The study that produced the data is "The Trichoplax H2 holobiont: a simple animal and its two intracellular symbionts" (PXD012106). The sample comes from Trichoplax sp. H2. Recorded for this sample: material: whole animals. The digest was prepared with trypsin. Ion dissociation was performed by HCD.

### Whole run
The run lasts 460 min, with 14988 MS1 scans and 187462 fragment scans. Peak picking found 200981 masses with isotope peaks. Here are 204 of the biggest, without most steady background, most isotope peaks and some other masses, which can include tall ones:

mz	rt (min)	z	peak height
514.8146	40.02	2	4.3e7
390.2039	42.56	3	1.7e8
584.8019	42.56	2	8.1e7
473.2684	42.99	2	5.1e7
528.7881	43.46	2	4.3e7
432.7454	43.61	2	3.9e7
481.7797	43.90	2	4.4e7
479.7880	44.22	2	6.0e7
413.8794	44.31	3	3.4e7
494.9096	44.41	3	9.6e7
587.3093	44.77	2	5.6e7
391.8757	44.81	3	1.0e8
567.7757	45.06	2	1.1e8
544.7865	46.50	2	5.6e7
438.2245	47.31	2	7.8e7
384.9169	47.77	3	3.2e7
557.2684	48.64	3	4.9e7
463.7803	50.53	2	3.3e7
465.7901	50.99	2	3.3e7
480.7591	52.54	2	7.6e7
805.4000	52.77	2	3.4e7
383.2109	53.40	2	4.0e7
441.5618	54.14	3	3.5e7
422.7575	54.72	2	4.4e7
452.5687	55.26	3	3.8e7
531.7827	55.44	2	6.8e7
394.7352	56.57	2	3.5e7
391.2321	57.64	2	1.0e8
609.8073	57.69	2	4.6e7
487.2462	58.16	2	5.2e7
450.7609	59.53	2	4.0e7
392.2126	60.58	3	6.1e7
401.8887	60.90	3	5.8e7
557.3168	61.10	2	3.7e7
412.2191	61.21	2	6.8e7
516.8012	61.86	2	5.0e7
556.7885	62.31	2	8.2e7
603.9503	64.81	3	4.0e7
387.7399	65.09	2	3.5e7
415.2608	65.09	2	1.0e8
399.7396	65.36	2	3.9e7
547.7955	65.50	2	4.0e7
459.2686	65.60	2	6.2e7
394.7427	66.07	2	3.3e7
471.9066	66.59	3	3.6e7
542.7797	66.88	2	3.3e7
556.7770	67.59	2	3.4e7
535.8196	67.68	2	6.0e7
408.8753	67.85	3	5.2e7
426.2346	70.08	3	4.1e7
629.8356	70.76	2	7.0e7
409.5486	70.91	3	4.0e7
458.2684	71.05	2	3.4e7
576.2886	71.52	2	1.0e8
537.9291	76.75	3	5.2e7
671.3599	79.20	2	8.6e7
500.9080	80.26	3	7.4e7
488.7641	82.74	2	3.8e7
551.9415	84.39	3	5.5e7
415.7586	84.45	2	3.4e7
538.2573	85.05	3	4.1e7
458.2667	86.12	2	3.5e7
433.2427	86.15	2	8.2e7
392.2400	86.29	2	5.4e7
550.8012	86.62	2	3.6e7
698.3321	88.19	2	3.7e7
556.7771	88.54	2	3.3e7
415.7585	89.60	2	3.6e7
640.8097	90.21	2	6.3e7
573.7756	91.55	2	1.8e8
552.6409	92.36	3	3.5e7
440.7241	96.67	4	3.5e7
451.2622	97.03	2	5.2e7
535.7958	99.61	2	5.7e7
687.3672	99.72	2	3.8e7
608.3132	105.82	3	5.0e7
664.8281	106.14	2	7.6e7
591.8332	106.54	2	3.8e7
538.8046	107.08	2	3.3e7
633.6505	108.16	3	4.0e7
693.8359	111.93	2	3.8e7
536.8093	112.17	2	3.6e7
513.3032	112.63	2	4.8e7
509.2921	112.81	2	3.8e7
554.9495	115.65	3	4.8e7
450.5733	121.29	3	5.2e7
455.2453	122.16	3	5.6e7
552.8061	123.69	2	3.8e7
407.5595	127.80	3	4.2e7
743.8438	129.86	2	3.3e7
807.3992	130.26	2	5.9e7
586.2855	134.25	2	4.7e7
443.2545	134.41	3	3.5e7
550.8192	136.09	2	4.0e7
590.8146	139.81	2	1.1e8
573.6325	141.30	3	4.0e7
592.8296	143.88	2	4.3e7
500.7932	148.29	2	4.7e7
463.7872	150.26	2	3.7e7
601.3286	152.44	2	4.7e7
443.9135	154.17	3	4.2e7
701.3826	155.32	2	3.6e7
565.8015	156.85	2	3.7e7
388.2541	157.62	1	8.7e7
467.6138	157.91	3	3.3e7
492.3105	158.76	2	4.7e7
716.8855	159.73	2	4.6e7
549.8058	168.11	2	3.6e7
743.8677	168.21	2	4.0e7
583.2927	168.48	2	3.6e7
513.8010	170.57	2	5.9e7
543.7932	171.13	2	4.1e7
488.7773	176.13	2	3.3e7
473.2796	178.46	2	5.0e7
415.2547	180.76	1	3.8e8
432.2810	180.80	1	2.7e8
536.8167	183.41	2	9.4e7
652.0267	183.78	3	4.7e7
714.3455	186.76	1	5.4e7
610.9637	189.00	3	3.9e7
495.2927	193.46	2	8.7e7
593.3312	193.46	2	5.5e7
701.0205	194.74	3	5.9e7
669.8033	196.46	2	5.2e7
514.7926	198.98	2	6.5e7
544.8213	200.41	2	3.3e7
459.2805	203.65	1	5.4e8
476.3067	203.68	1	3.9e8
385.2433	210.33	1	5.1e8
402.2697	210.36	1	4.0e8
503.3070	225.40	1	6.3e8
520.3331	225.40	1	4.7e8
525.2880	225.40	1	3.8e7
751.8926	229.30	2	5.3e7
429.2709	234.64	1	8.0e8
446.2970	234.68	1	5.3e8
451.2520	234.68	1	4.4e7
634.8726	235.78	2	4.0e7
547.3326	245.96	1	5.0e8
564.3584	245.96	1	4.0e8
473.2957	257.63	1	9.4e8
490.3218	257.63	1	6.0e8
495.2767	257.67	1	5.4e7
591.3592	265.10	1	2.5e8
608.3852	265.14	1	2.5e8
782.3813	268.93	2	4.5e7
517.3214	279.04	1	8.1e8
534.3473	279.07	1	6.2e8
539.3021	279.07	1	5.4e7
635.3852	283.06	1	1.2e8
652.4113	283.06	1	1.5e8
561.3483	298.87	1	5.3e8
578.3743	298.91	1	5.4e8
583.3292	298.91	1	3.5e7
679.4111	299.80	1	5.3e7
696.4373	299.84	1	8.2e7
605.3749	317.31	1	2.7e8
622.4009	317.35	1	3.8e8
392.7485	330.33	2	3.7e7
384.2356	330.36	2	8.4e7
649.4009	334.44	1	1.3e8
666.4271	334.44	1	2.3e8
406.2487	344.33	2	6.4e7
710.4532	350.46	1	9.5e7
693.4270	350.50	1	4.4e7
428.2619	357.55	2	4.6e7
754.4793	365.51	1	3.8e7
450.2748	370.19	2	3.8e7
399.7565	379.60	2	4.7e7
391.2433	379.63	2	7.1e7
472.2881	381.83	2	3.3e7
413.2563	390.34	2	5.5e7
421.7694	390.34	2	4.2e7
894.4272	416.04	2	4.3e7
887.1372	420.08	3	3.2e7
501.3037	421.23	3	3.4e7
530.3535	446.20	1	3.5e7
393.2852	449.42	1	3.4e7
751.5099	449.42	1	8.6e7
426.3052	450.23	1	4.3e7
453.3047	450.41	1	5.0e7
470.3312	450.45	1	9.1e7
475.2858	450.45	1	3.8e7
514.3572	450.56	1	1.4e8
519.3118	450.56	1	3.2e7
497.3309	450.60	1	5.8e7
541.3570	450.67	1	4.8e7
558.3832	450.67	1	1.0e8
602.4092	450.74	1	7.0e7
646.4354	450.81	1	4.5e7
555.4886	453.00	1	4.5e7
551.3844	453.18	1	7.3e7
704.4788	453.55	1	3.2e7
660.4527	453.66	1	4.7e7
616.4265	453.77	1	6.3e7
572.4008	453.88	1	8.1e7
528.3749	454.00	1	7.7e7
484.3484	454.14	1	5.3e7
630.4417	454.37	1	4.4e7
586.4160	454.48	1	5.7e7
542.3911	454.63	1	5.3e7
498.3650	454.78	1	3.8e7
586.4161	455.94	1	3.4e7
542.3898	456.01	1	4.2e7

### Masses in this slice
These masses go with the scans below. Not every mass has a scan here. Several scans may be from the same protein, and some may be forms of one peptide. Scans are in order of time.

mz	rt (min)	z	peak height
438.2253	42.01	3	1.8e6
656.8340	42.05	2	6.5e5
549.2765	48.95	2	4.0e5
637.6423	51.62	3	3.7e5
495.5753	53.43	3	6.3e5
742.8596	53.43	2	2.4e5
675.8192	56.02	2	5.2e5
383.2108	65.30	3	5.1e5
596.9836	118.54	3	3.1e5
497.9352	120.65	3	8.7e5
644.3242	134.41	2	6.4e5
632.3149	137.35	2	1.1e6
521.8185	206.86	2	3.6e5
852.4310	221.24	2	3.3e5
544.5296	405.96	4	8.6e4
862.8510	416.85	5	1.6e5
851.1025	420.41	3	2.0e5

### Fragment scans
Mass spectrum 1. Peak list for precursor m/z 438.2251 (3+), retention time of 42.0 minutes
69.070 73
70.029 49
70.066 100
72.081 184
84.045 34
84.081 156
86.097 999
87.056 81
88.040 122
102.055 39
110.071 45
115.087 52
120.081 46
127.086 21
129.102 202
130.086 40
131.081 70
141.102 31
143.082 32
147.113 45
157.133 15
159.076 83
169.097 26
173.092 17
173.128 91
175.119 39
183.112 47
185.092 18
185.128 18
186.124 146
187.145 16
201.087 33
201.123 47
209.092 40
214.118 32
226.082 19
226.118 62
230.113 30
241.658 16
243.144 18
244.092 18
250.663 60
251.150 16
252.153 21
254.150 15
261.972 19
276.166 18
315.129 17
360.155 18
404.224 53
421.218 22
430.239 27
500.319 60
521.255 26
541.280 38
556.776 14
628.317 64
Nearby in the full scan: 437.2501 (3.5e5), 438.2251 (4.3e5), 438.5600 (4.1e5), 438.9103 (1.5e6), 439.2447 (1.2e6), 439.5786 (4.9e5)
Fragment ions: Imm-V 72.081, Imm-E-H2O 84.045, Imm-L/I 86.097, Imm-N 87.056, Imm-E 102.055, Imm-H 110.071, internal AA-CO 115.087, internal SA-CO 131.081, internal AA 143.082, internal SA 159.076, internal AE-CO 173.092, a2 173.128, y1 175.119, b2-H2O 183.112, internal NV-CO 186.124, internal AE 201.087, b2 201.123, internal NV 214.118, internal EN-H2O 226.082, internal QT 230.113, internal EN 244.092, b3-H2O 254.150, y2 276.166, internal AEN 315.129, y3 404.224, y7 2+ 421.218, y9 2+ 521.255, y4 541.280, y10 2+ 556.776, y5 628.317
What it could be:
- ISAAENVSHQTR - 99%
From: Dystrophin (TRIADDRAFT_30356, B3S724, Trichoplax adhaerens)

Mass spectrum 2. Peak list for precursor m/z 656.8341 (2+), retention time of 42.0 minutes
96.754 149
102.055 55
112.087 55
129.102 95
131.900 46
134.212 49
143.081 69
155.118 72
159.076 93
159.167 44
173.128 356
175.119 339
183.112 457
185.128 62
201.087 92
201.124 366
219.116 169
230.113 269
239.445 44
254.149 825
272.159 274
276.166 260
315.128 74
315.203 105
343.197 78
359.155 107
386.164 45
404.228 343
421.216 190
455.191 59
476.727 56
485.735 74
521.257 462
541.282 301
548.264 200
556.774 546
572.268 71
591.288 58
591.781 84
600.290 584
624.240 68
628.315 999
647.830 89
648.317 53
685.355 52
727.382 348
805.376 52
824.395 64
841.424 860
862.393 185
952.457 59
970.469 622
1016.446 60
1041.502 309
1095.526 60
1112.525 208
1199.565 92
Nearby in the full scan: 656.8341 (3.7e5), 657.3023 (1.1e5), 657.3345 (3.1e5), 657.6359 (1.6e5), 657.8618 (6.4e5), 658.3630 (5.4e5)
The same neutral mass as scan 1, at another charge and at about the same time. Shared peaks include scan 1's y1, y2, y3, y4, y5, y7 2+, y9 2+ and y10 2+.
Fragment ions: Imm-E 102.055, Imm-R-NH3 112.087, internal AA 143.081, internal SA 159.076, a2 173.128, y1 175.119, b2-H2O 183.112, internal AE 201.087, b2 201.124, internal QT 230.113, b3-H2O 254.149, b3 272.159, y2 276.166, internal AEN 315.128, a4 315.203, b4 343.197, internal SAAE 359.155, internal AAEN 386.164, y3 404.228, y7 2+ 421.216, y8-H2O 2+ 476.727, y8 2+ 485.735, y9 2+ 521.257, y4 541.282, y10-NH3 2+ 548.264, y10 2+ 556.774, y11-H2O 2+ 591.288, y11-NH3 2+ 591.781, y11 2+ 600.290, y5 628.315, p-H2O 2+ 647.830, p-NH3 2+ 648.317, b7 685.355, y6 727.382, y7-NH3 824.395, y7 841.424, y8-H2O 952.457, y8 970.469, y9 1041.502, y10-NH3 1095.526, y11 1199.565
What it could be:
- ISAAENVSHQTR - 99%
From: Dystrophin (TRIADDRAFT_30356, B3S724, Trichoplax adhaerens)

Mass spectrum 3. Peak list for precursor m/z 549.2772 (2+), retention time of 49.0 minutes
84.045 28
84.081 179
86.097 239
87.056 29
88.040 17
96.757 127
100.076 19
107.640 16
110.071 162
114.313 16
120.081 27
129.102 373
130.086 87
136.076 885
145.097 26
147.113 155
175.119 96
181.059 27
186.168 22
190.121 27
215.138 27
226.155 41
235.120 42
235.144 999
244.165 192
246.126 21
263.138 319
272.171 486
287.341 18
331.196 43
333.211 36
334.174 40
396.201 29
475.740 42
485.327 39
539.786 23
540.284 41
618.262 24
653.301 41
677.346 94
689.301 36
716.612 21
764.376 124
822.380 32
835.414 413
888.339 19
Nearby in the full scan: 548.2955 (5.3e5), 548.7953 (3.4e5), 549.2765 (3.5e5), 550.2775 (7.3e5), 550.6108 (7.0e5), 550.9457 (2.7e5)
Fragment ions: Imm-E-H2O 84.045, Imm-K-NH3 84.081, y1-H2O 129.102, y1-NH3 130.086, Imm-Y 136.076, y1 147.113, a2 235.144, b2 263.138, y3 333.211, b3 334.174, y7 677.346, y8 764.376, y9 835.414
What it could be:
- YVASGASESVK - 99%
From: Small-subunit processome Utp12 domain-containing protein (TRIADDRAFT_31835, B3S9K7, Trichoplax adhaerens)

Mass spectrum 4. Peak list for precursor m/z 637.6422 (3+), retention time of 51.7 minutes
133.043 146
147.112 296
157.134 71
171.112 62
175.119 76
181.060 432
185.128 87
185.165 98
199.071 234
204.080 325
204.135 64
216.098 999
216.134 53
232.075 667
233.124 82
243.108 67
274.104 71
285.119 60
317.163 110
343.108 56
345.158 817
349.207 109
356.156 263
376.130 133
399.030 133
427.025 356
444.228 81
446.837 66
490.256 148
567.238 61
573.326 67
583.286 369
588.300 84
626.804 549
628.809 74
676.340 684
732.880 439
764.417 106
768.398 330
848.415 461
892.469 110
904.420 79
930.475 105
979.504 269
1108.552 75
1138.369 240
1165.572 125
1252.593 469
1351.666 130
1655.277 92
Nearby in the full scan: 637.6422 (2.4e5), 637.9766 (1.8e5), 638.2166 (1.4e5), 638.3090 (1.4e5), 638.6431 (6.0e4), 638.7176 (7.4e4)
Fragment ions: Imm-C(cam) 133.043, y1 147.112, internal AI-CO 157.134, internal AI 185.128, b2-NH3 199.071, internal C[+57.0215]A-CO 204.080, b2 216.098, internal C[+57.0215]A 232.075, internal SGE 274.104, internal C[+57.0215]AI 345.158, y3 349.207, b3 376.130, internal C[+57.0215]AIV 444.228, y10 2+ 490.256, y12 2+ 583.286, y13 2+ 626.804, y14 2+ 676.340, y15 2+ 732.880, y7 764.417, y16 2+ 768.398, y17 2+ 848.415, y9 892.469, y10 979.504, y11 1108.552, y12 1165.572, y13 1252.593, y14 1351.666
What it could be:
- SQC[+57.0215]AIVSGESGAGKTETTK - 99%
From: Unconventional myosin-X (TRIADDRAFT_54062, B3RR02, Trichoplax adhaerens)

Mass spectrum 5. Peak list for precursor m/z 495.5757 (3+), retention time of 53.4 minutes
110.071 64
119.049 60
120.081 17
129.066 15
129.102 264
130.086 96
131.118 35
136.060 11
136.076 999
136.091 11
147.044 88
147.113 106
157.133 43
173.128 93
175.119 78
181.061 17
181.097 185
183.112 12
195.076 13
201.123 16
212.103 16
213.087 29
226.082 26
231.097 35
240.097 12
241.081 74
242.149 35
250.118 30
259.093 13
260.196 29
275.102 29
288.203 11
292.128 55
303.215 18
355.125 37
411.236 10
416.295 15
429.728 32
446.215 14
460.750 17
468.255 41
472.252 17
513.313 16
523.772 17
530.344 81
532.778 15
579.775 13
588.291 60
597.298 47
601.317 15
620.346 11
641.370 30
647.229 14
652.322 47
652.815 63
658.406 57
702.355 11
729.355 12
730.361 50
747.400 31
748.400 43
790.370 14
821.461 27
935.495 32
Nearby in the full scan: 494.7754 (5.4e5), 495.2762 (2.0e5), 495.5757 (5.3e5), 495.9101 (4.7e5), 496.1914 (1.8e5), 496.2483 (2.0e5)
Fragment ions: y1-H2O 129.102, y1-NH3 130.086, Imm-Y 136.076, y1 147.113, internal EE-CO 231.097, internal EE-H2O 241.081, internal EE 259.093, b2-NH3 275.102, b2 292.128, y2 303.215, y6 2+ 411.236, y3 416.295, y7 2+ 468.255, y4-NH3 513.313, y8-H2O 2+ 523.772, y4 530.344, y8 2+ 532.778, y9-H2O 2+ 588.291, y9 2+ 597.298, y5-NH3 641.370, b5-NH3 647.229, y10-H2O 2+ 652.322, y10-NH3 2+ 652.815, y5 658.406, y6 821.461, y7 935.495
What it could be:
- YQEENYQNLRK - 99%
From: Dystrophin (TRIADDRAFT_30356, B3S724, Trichoplax adhaerens)

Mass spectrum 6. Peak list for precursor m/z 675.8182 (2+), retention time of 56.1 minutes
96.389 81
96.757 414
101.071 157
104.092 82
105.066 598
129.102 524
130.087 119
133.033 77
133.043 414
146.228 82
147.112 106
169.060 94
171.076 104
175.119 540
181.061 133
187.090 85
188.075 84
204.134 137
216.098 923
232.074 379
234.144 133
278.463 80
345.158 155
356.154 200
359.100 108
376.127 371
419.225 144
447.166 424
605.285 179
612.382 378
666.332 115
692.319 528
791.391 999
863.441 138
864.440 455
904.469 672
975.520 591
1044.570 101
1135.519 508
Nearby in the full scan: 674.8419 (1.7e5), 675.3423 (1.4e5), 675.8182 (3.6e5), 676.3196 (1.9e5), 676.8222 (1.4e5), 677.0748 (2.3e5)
Compared with scan 4, this peptide measures about 560.28 Da lighter. Recurring here: that scan's b2, b3 and y1. Moved by the same mass: that scan's y7 to 204.134 (y2 here), y10 to 419.225 (y5 here), y12 to 605.285 (y7 here), y13 to 692.319 (y8 here), y14 to 791.391 (y9 here).
Fragment ions: Imm-Q 101.071, y1-H2O 129.102, y1-NH3 130.087, Imm-C(cam) 133.043, y1 147.112, y2 204.134, b2 216.098, internal C[+57.0215]A 232.074, internal C[+57.0215]AI 345.158, b3-NH3 359.100, b3 376.127, y5 419.225, b4 447.166, y7 605.285, y8 692.319, y9 791.391, y10 904.469, y11 975.520, y12 1135.519
What it could be:
- SQC[+57.0215]AIVSGESGAGK - 99%
From: Unconventional myosin-X (TRIADDRAFT_54062, B3RR02, Trichoplax adhaerens)

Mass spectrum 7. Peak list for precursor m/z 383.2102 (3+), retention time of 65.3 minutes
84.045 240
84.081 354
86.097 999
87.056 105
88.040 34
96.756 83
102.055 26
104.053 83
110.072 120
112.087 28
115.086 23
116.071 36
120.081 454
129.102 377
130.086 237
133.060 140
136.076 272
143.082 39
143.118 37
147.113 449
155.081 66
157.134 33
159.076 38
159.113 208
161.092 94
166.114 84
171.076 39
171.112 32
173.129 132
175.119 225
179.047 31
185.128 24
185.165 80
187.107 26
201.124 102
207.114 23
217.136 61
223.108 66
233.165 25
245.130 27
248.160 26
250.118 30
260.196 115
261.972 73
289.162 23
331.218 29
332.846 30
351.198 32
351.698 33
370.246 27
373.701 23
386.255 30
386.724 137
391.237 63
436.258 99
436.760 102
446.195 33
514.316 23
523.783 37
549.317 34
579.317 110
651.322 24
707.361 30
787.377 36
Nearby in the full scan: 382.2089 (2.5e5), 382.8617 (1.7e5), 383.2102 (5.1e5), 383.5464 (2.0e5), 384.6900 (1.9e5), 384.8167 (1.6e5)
Fragment ions: Imm-K-NH3 84.081, Imm-L/I 86.097, Imm-D 88.040, Imm-M 104.053, Imm-R-NH3 112.087, y1-H2O 129.102, y1-NH3 130.086, y1 147.113, a2 161.092, b2-H2O 171.076, y2 260.196, y3 391.237, internal SSRD 446.195, y9 2+ 523.783
What it could be:
- TSSRDPIMIK - 90%
From: Dystrophin (TRIADDRAFT_30356, B3S724, Trichoplax adhaerens)

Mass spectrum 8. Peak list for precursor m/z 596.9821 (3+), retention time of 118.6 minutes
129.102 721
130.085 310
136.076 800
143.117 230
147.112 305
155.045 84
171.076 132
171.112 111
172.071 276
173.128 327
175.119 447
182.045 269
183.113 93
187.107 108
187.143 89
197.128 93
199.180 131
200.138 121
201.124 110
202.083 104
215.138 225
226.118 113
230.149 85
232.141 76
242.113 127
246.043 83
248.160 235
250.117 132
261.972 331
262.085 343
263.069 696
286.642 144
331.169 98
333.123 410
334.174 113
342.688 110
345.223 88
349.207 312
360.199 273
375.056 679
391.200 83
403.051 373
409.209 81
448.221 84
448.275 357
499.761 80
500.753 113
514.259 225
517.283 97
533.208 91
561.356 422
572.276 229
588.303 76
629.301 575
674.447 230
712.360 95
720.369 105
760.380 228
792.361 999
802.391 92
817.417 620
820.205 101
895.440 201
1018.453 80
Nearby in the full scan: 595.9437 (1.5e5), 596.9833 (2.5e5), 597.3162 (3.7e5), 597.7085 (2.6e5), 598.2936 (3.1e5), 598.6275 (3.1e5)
Fragment ions: y1-H2O 129.102, y1-NH3 130.085, y1 147.112, a2 215.138, y2-H2O 230.149, y2 248.160, y3 349.207, y4 448.275, b4 514.259, y5 561.356, y6 674.447, b6 712.360
What it could be:
- LERDPTSDNSLIVTTK - 99%
From: Unconventional myosin-X (TRIADDRAFT_54062, B3RR02, Trichoplax adhaerens)

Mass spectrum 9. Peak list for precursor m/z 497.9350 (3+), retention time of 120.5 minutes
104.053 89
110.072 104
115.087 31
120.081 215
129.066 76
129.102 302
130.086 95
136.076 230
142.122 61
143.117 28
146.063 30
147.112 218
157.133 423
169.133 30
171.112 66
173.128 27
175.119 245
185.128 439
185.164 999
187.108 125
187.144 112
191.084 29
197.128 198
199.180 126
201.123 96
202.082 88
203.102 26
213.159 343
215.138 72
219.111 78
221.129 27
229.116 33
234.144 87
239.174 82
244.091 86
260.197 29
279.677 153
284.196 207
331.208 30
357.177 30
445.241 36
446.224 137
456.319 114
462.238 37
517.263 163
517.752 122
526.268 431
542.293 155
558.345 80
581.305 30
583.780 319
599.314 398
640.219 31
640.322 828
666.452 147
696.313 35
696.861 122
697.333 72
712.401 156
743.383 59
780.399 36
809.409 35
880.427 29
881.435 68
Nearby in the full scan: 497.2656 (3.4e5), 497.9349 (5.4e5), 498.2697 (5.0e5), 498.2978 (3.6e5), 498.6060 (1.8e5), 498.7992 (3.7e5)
Fragment ions: Imm-Y 136.076, y1 175.119, a2 185.164, internal ID-CO 201.123, b2 213.159, internal ID 229.116, internal DQ 244.091, y4 2+ 279.677, internal IDQ 357.177, y7 2+ 462.238, y8-H2O 2+ 517.263, y8-NH3 2+ 517.752, y8 2+ 526.268, y4 558.345, y9 2+ 583.780, y10 2+ 640.322, y11 2+ 696.861, y6-NH3 743.383
What it could be:
- VIIDQYSDINRR - 99%
From: Dystrophin (TRIADDRAFT_30356, B3S724, Trichoplax adhaerens)

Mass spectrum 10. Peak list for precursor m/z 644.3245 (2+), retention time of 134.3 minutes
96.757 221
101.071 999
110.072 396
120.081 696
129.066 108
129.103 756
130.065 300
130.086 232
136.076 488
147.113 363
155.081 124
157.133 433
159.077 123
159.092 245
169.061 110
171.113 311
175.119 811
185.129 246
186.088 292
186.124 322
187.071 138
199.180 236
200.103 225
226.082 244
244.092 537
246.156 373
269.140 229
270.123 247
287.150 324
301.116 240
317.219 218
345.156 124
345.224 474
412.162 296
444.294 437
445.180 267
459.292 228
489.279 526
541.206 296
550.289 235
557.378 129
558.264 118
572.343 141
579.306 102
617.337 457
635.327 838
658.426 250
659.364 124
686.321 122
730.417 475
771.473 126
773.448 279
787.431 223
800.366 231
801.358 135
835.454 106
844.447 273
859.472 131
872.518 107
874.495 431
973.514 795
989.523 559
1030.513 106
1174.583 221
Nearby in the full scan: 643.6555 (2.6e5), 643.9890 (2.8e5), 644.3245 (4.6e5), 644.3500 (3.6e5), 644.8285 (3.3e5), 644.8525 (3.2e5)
Fragment ions: a1 101.071, Imm-W 159.092, y1 175.119, a2 287.150, b3-NH3 412.162, y4 489.279, b4-NH3 541.206, y5 617.337, p-H2O 2+ 635.327, y6 730.417, y7 859.472, y8 973.514
What it could be:
- QWNELQSNLR - 99%
From: Dystrophin (TRIADDRAFT_30356, B3S724, Trichoplax adhaerens)
Likely co-fragmented peptide: IGQDTDTLVVAR [z=2] - b2 171.113, y2 246.156, y3 345.224, y4 444.294, y5 557.378, y6 658.426, y7 773.448, y8 874.495, y9 989.523

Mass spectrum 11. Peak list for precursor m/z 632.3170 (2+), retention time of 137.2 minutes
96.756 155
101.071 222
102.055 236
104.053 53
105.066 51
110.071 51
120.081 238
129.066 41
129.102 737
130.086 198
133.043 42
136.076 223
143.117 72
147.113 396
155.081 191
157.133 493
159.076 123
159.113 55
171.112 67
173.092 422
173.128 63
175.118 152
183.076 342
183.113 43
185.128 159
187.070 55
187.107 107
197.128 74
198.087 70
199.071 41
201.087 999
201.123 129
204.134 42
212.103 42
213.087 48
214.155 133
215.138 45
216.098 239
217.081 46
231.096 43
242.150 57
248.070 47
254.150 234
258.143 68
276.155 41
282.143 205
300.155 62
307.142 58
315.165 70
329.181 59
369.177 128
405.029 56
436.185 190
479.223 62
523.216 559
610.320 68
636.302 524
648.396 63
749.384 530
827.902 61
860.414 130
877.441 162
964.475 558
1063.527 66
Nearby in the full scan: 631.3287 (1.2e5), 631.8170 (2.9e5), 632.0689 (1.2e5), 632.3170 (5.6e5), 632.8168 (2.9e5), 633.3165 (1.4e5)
Fragment ions: Imm-Q 101.071, a1 102.055, y1-H2O 129.102, y1-NH3 130.086, Imm-C(cam) 133.043, internal AV-CO 143.117, y1 147.113, internal VS-CO 159.113, internal AV 171.112, a2 173.092, internal LS-CO 173.128, b2-H2O 183.076, internal LS-H2O 183.113, internal VS 187.107, internal SQ-H2O 198.087, b2 201.087, internal LS 201.123, internal QL-CO 214.155, internal SQ 216.098, internal QL 242.150, internal SC[+57.0215] 248.070, y2-H2O 258.143, y2 276.155, b3-H2O 282.143, b3 300.155, internal VSQ 315.165, internal SQL 329.181, b4-H2O 369.177, y3 436.185, y4 523.216, b6-H2O 610.320, y5 636.302, y6 749.384, y7-NH3 860.414, y7 877.441, y8 964.475
What it could be:
- EAVSQLLSC[+57.0215]EK - 99%
From: Dystrophin (TRIADDRAFT_30356, B3S724, Trichoplax adhaerens)

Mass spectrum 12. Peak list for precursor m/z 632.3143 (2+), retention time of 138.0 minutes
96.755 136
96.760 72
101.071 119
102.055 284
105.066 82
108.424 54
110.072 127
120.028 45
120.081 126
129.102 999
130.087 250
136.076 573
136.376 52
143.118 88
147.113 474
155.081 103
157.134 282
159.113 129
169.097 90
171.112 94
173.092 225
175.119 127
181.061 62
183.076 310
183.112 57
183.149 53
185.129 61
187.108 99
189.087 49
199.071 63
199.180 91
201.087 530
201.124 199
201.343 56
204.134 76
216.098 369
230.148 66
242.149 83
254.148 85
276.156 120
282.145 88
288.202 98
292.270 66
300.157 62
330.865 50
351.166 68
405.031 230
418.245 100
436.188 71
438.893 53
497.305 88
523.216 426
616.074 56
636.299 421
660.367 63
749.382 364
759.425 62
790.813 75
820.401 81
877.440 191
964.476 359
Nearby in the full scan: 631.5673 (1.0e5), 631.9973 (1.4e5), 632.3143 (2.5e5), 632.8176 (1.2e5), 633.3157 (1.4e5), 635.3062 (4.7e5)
Same precursor as scan 11. Shared peaks include scan 11's y1, y2, y3, y4, y5, y6, y7 and y8.
Fragment ions: Imm-Q 101.071, a1 102.055, y1-H2O 129.102, y1-NH3 130.087, internal AV-CO 143.118, y1 147.113, internal VS-CO 159.113, internal VS-H2O 169.097, internal AV 171.112, a2 173.092, b2-H2O 183.076, internal LS-H2O 183.112, internal VS 187.108, b2 201.087, internal LS 201.124, internal SQ 216.098, internal QL 242.149, y2 276.156, b3-H2O 282.145, b3 300.157, y3 436.188, y4 523.216, y5 636.299, y6 749.382, y7 877.440, y8 964.476
What it could be:
- EAVSQLLSC[+57.0215]EK - 99%
From: Dystrophin (TRIADDRAFT_30356, B3S724, Trichoplax adhaerens)

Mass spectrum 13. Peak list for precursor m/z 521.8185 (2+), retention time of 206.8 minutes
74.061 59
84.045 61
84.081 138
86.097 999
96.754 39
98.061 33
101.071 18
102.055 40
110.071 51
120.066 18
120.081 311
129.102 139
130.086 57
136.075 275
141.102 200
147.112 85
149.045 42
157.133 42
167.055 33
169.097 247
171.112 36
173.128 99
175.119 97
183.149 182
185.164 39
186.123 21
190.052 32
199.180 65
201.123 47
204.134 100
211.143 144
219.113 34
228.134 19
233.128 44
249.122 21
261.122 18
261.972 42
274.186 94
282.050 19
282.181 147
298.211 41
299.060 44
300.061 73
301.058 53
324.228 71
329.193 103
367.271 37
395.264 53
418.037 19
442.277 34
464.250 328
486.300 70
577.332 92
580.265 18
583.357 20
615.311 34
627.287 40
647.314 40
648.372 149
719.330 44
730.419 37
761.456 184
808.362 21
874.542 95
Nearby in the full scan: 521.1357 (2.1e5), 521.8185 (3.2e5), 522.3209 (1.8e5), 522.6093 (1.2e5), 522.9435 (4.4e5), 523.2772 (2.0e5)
Fragment ions: Imm-K-NH3 84.081, Imm-L/I 86.097, y1-H2O 129.102, y1-NH3 130.086, Imm-Y 136.075, a2 141.102, y1 147.112, b2 169.097, internal PL-CO 183.149, y2-H2O 186.123, y2 204.134, internal PL 211.143, internal PY-CO 233.128, internal PY 261.122, b3 282.181, internal LLA 298.211, internal PLL 324.228, a4 367.271, b4 395.264, y4 464.250, y9 2+ 486.300, y5 577.332, y6 648.372, y7 761.456, y8 874.542
What it could be:
- APLLALPYGK - 99%
From: Unconventional myosin-X (TRIADDRAFT_54062, B3RR02, Trichoplax adhaerens)

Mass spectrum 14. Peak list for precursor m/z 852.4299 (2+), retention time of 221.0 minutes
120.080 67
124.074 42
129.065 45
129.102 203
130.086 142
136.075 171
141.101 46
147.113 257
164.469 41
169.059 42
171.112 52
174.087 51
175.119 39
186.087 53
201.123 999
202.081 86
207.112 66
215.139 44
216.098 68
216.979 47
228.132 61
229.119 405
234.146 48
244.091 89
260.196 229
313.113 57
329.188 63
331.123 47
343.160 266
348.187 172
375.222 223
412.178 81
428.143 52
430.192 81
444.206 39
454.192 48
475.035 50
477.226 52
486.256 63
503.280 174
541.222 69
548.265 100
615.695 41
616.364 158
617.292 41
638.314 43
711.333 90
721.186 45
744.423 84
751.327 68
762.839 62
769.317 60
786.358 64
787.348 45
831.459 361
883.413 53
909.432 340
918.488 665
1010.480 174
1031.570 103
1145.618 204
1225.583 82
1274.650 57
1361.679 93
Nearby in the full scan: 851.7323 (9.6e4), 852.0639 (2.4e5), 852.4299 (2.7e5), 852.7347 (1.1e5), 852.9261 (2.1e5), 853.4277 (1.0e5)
Fragment ions: y1-H2O 129.102, y1-NH3 130.086, y1 147.113, internal NS-CO 174.087, a2 201.123, internal NS 202.081, internal SQ 216.098, internal IN 228.132, b2 229.119, internal EN 244.091, y2 260.196, internal NSE-H2O 313.113, internal NSE 331.123, b3 343.160, y3 375.222, b4-H2O 412.178, b4 430.192, internal INSE 444.206, y4-NH3 486.256, y4 503.280, b5-H2O 541.222, y5 616.364, y6 744.423, b7 786.358, y7 831.459, y8 918.488, y9 1031.570, y10 1145.618, y11 1274.650, y12 1361.679
What it could be:
- DINSENLSSQLQDLK - 99%
From: Dystrophin (TRIADDRAFT_30356, B3S724, Trichoplax adhaerens)
Likely co-fragmented peptide: EVANEGDALIAGGMSQTPTYAEGGSK [z=3] - y2 234.146, y4 348.187, y5 477.226, y6 548.265, y7 711.333, y9 909.432, y10 1010.480

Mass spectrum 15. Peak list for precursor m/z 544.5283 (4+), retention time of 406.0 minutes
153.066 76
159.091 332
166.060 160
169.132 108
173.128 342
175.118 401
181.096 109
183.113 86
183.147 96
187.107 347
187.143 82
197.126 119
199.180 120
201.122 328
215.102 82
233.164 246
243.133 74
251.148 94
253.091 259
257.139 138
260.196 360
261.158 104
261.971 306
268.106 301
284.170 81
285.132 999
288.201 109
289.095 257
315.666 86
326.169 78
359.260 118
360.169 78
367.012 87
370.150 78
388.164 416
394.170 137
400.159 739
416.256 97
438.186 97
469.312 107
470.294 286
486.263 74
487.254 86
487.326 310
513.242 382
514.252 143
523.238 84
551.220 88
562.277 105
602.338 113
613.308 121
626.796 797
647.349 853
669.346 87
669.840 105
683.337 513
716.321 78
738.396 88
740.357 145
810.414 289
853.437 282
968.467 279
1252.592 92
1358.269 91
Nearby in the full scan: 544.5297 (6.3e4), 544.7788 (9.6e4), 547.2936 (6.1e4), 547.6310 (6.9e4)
Fragment ions: internal EL 243.133, internal HD 253.091, a2 257.139, y2 260.196, b2 285.132, internal C[+57.0215]Q 289.095, y5-NH3 2+ 315.666, internal DLP 326.169, y3 359.260, internal C[+57.0215]QV 388.164, b3 400.159, y4-H2O 469.312, y4-NH3 470.294, y4 487.326, b4 513.242, b9 2+ 562.277, b10 2+ 626.796, y5 647.349, b11 2+ 683.337, internal PELRDE 740.357, y6 810.414, b10 1252.592
What it could be:
- FHDLPELRDEIYC[+57.0215]QVIK - 99%
From: Unconventional myosin-X (TRIADDRAFT_54062, B3RR02, Trichoplax adhaerens)

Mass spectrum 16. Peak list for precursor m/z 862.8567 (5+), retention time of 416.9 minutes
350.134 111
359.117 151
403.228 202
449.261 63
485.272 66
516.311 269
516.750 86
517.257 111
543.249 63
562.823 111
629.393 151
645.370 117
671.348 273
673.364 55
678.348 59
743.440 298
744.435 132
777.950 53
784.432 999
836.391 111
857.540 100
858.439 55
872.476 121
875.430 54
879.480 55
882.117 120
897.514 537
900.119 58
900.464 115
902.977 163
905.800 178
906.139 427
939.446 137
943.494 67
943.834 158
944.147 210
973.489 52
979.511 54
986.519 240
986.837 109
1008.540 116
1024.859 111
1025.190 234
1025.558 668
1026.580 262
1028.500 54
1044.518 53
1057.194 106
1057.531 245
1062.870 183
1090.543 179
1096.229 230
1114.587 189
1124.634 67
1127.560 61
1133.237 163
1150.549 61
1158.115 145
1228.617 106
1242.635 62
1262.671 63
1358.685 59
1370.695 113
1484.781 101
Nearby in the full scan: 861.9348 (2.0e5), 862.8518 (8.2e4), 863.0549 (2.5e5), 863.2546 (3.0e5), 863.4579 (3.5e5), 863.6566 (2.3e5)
Fragment ions: internal NDE 359.117, y3 403.228, b7 2+ 449.261, b4 485.272, y4 516.311, internal LNEW 543.249, b9 2+ 562.823, y5 629.393, b5 671.348, y6 743.440, b6 784.432, y22 3+ 858.439, y7 872.476, y23 3+ 882.117, b7 897.514, y15 2+ 902.977, y24 3+ 905.800, y24 3+ M+1 906.139, y25 3+ 943.494, y25 3+ M+1 943.834, y8 986.519, b8-NH3 1008.540, y27 3+ 1024.859, y27 3+ M+1 1025.190, b8 1025.558, y28 3+ 1062.870, y9 1114.587, b9 1124.634, y20 2+ 1158.115, y10 1242.635, y11 1370.695
What it could be:
- KLNEWLLQVNDELAAEEPLKGDLHALQQQNENLLDIR - 99%
From: Dystrophin (TRIADDRAFT_30356, B3S724, Trichoplax adhaerens)

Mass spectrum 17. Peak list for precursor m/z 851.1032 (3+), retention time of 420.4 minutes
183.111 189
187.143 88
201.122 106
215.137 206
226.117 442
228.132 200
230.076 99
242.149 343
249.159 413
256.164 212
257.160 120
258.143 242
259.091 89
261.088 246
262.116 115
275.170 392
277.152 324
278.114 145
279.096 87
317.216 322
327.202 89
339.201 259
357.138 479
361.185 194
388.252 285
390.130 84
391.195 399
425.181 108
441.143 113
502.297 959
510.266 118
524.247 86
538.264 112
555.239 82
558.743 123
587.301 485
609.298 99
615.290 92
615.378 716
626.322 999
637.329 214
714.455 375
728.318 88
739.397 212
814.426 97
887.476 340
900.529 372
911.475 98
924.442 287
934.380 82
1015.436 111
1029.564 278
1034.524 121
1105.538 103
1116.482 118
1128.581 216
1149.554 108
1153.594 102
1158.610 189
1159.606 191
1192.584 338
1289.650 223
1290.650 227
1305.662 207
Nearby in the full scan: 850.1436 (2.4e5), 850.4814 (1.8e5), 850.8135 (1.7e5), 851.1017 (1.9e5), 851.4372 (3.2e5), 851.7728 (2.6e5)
Fragment ions: internal PQ 226.117, internal LN 228.132, internal QI 242.149, a2 249.159, y2-H2O 257.160, y2-NH3 258.143, internal EE 259.091, internal ME 261.088, internal NF 262.116, y2 275.170, b2 277.152, internal YN 278.114, internal VLN 327.202, internal PQI 339.201, internal NFV 361.185, y3 388.252, internal MEE 390.130, b3 391.195, internal YNF 425.181, y4 502.297, a4 510.266, internal YNFV 524.247, b4 538.264, y5 615.378, b5 637.329, y6 714.455, y13 2+ 814.426, y7 900.529, b8 924.442, y8 1029.564, b10 1149.554, y9 1158.610, y9 M+1 1159.606, y10 1289.650, y10 M+1 1290.650
What it could be:
- IYNFVADTPQIMEEWVLNIQK - 99%
From: Unconventional myosin-X (TRIADDRAFT_54062, B3RR02, Trichoplax adhaerens)
Likely co-fragmented peptide: YDNDEPSLVTILSAM[+15.9949]GEEAAIAVK [z=3] - b2 279.096, y3 317.216, y9 887.476, b8 934.380, y12 1192.584, y13 1305.662

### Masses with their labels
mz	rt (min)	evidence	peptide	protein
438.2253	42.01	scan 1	ISAAENVSHQTR	Dystrophin (B3S724)
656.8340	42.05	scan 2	ISAAENVSHQTR	Dystrophin (B3S724)
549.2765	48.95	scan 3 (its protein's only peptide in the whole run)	YVASGASESVK	Small-subunit processome Utp12 domain-containing protein (B3S9K7) (rests on one peptide)
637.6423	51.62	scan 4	SQC[+57.0215]AIVSGESGAGKTETTK	Unconventional myosin-X (B3RR02)
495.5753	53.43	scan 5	YQEENYQNLRK	Dystrophin (B3S724)
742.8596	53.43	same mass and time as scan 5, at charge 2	YQEENYQNLRK	Dystrophin (B3S724)
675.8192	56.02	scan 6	SQC[+57.0215]AIVSGESGAGK	Unconventional myosin-X (B3RR02)
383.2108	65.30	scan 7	TSSRDPIMIK	Dystrophin (B3S724)
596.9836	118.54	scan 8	LERDPTSDNSLIVTTK	Unconventional myosin-X (B3RR02)
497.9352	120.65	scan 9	VIIDQYSDINRR	Dystrophin (B3S724)
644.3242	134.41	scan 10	QWNELQSNLR	Dystrophin (B3S724)
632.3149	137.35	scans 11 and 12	EAVSQLLSC[+57.0215]EK	Dystrophin (B3S724)
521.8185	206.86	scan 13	APLLALPYGK	Unconventional myosin-X (B3RR02)
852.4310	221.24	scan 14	DINSENLSSQLQDLK	Dystrophin (B3S724)
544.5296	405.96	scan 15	FHDLPELRDEIYC[+57.0215]QVIK	Unconventional myosin-X (B3RR02)
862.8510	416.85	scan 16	KLNEWLLQVNDELAAEEPLKGDLHALQQQNENLLDIR	Dystrophin (B3S724)
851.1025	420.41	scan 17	IYNFVADTPQIMEEWVLNIQK	Unconventional myosin-X (B3RR02)

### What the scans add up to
- Scans 1, 2, 5, 7, 9, 10, 11, 12, 14 and 16: 8 peptides of Dystrophin (TRIADDRAFT_30356, B3S724, Trichoplax adhaerens). These scans cover residues 70-90, 152-198, 283-293, 303-317, 350-361 and 640-651 of its 835 residues.
- Scans 4, 6, 8, 13, 15 and 17: 6 peptides of Unconventional myosin-X (TRIADDRAFT_54062, B3RR02, Trichoplax adhaerens). These scans cover residues 150-168, 725-740, 818-838, 1010-1019 and 1065-1081 of its 1522 residues.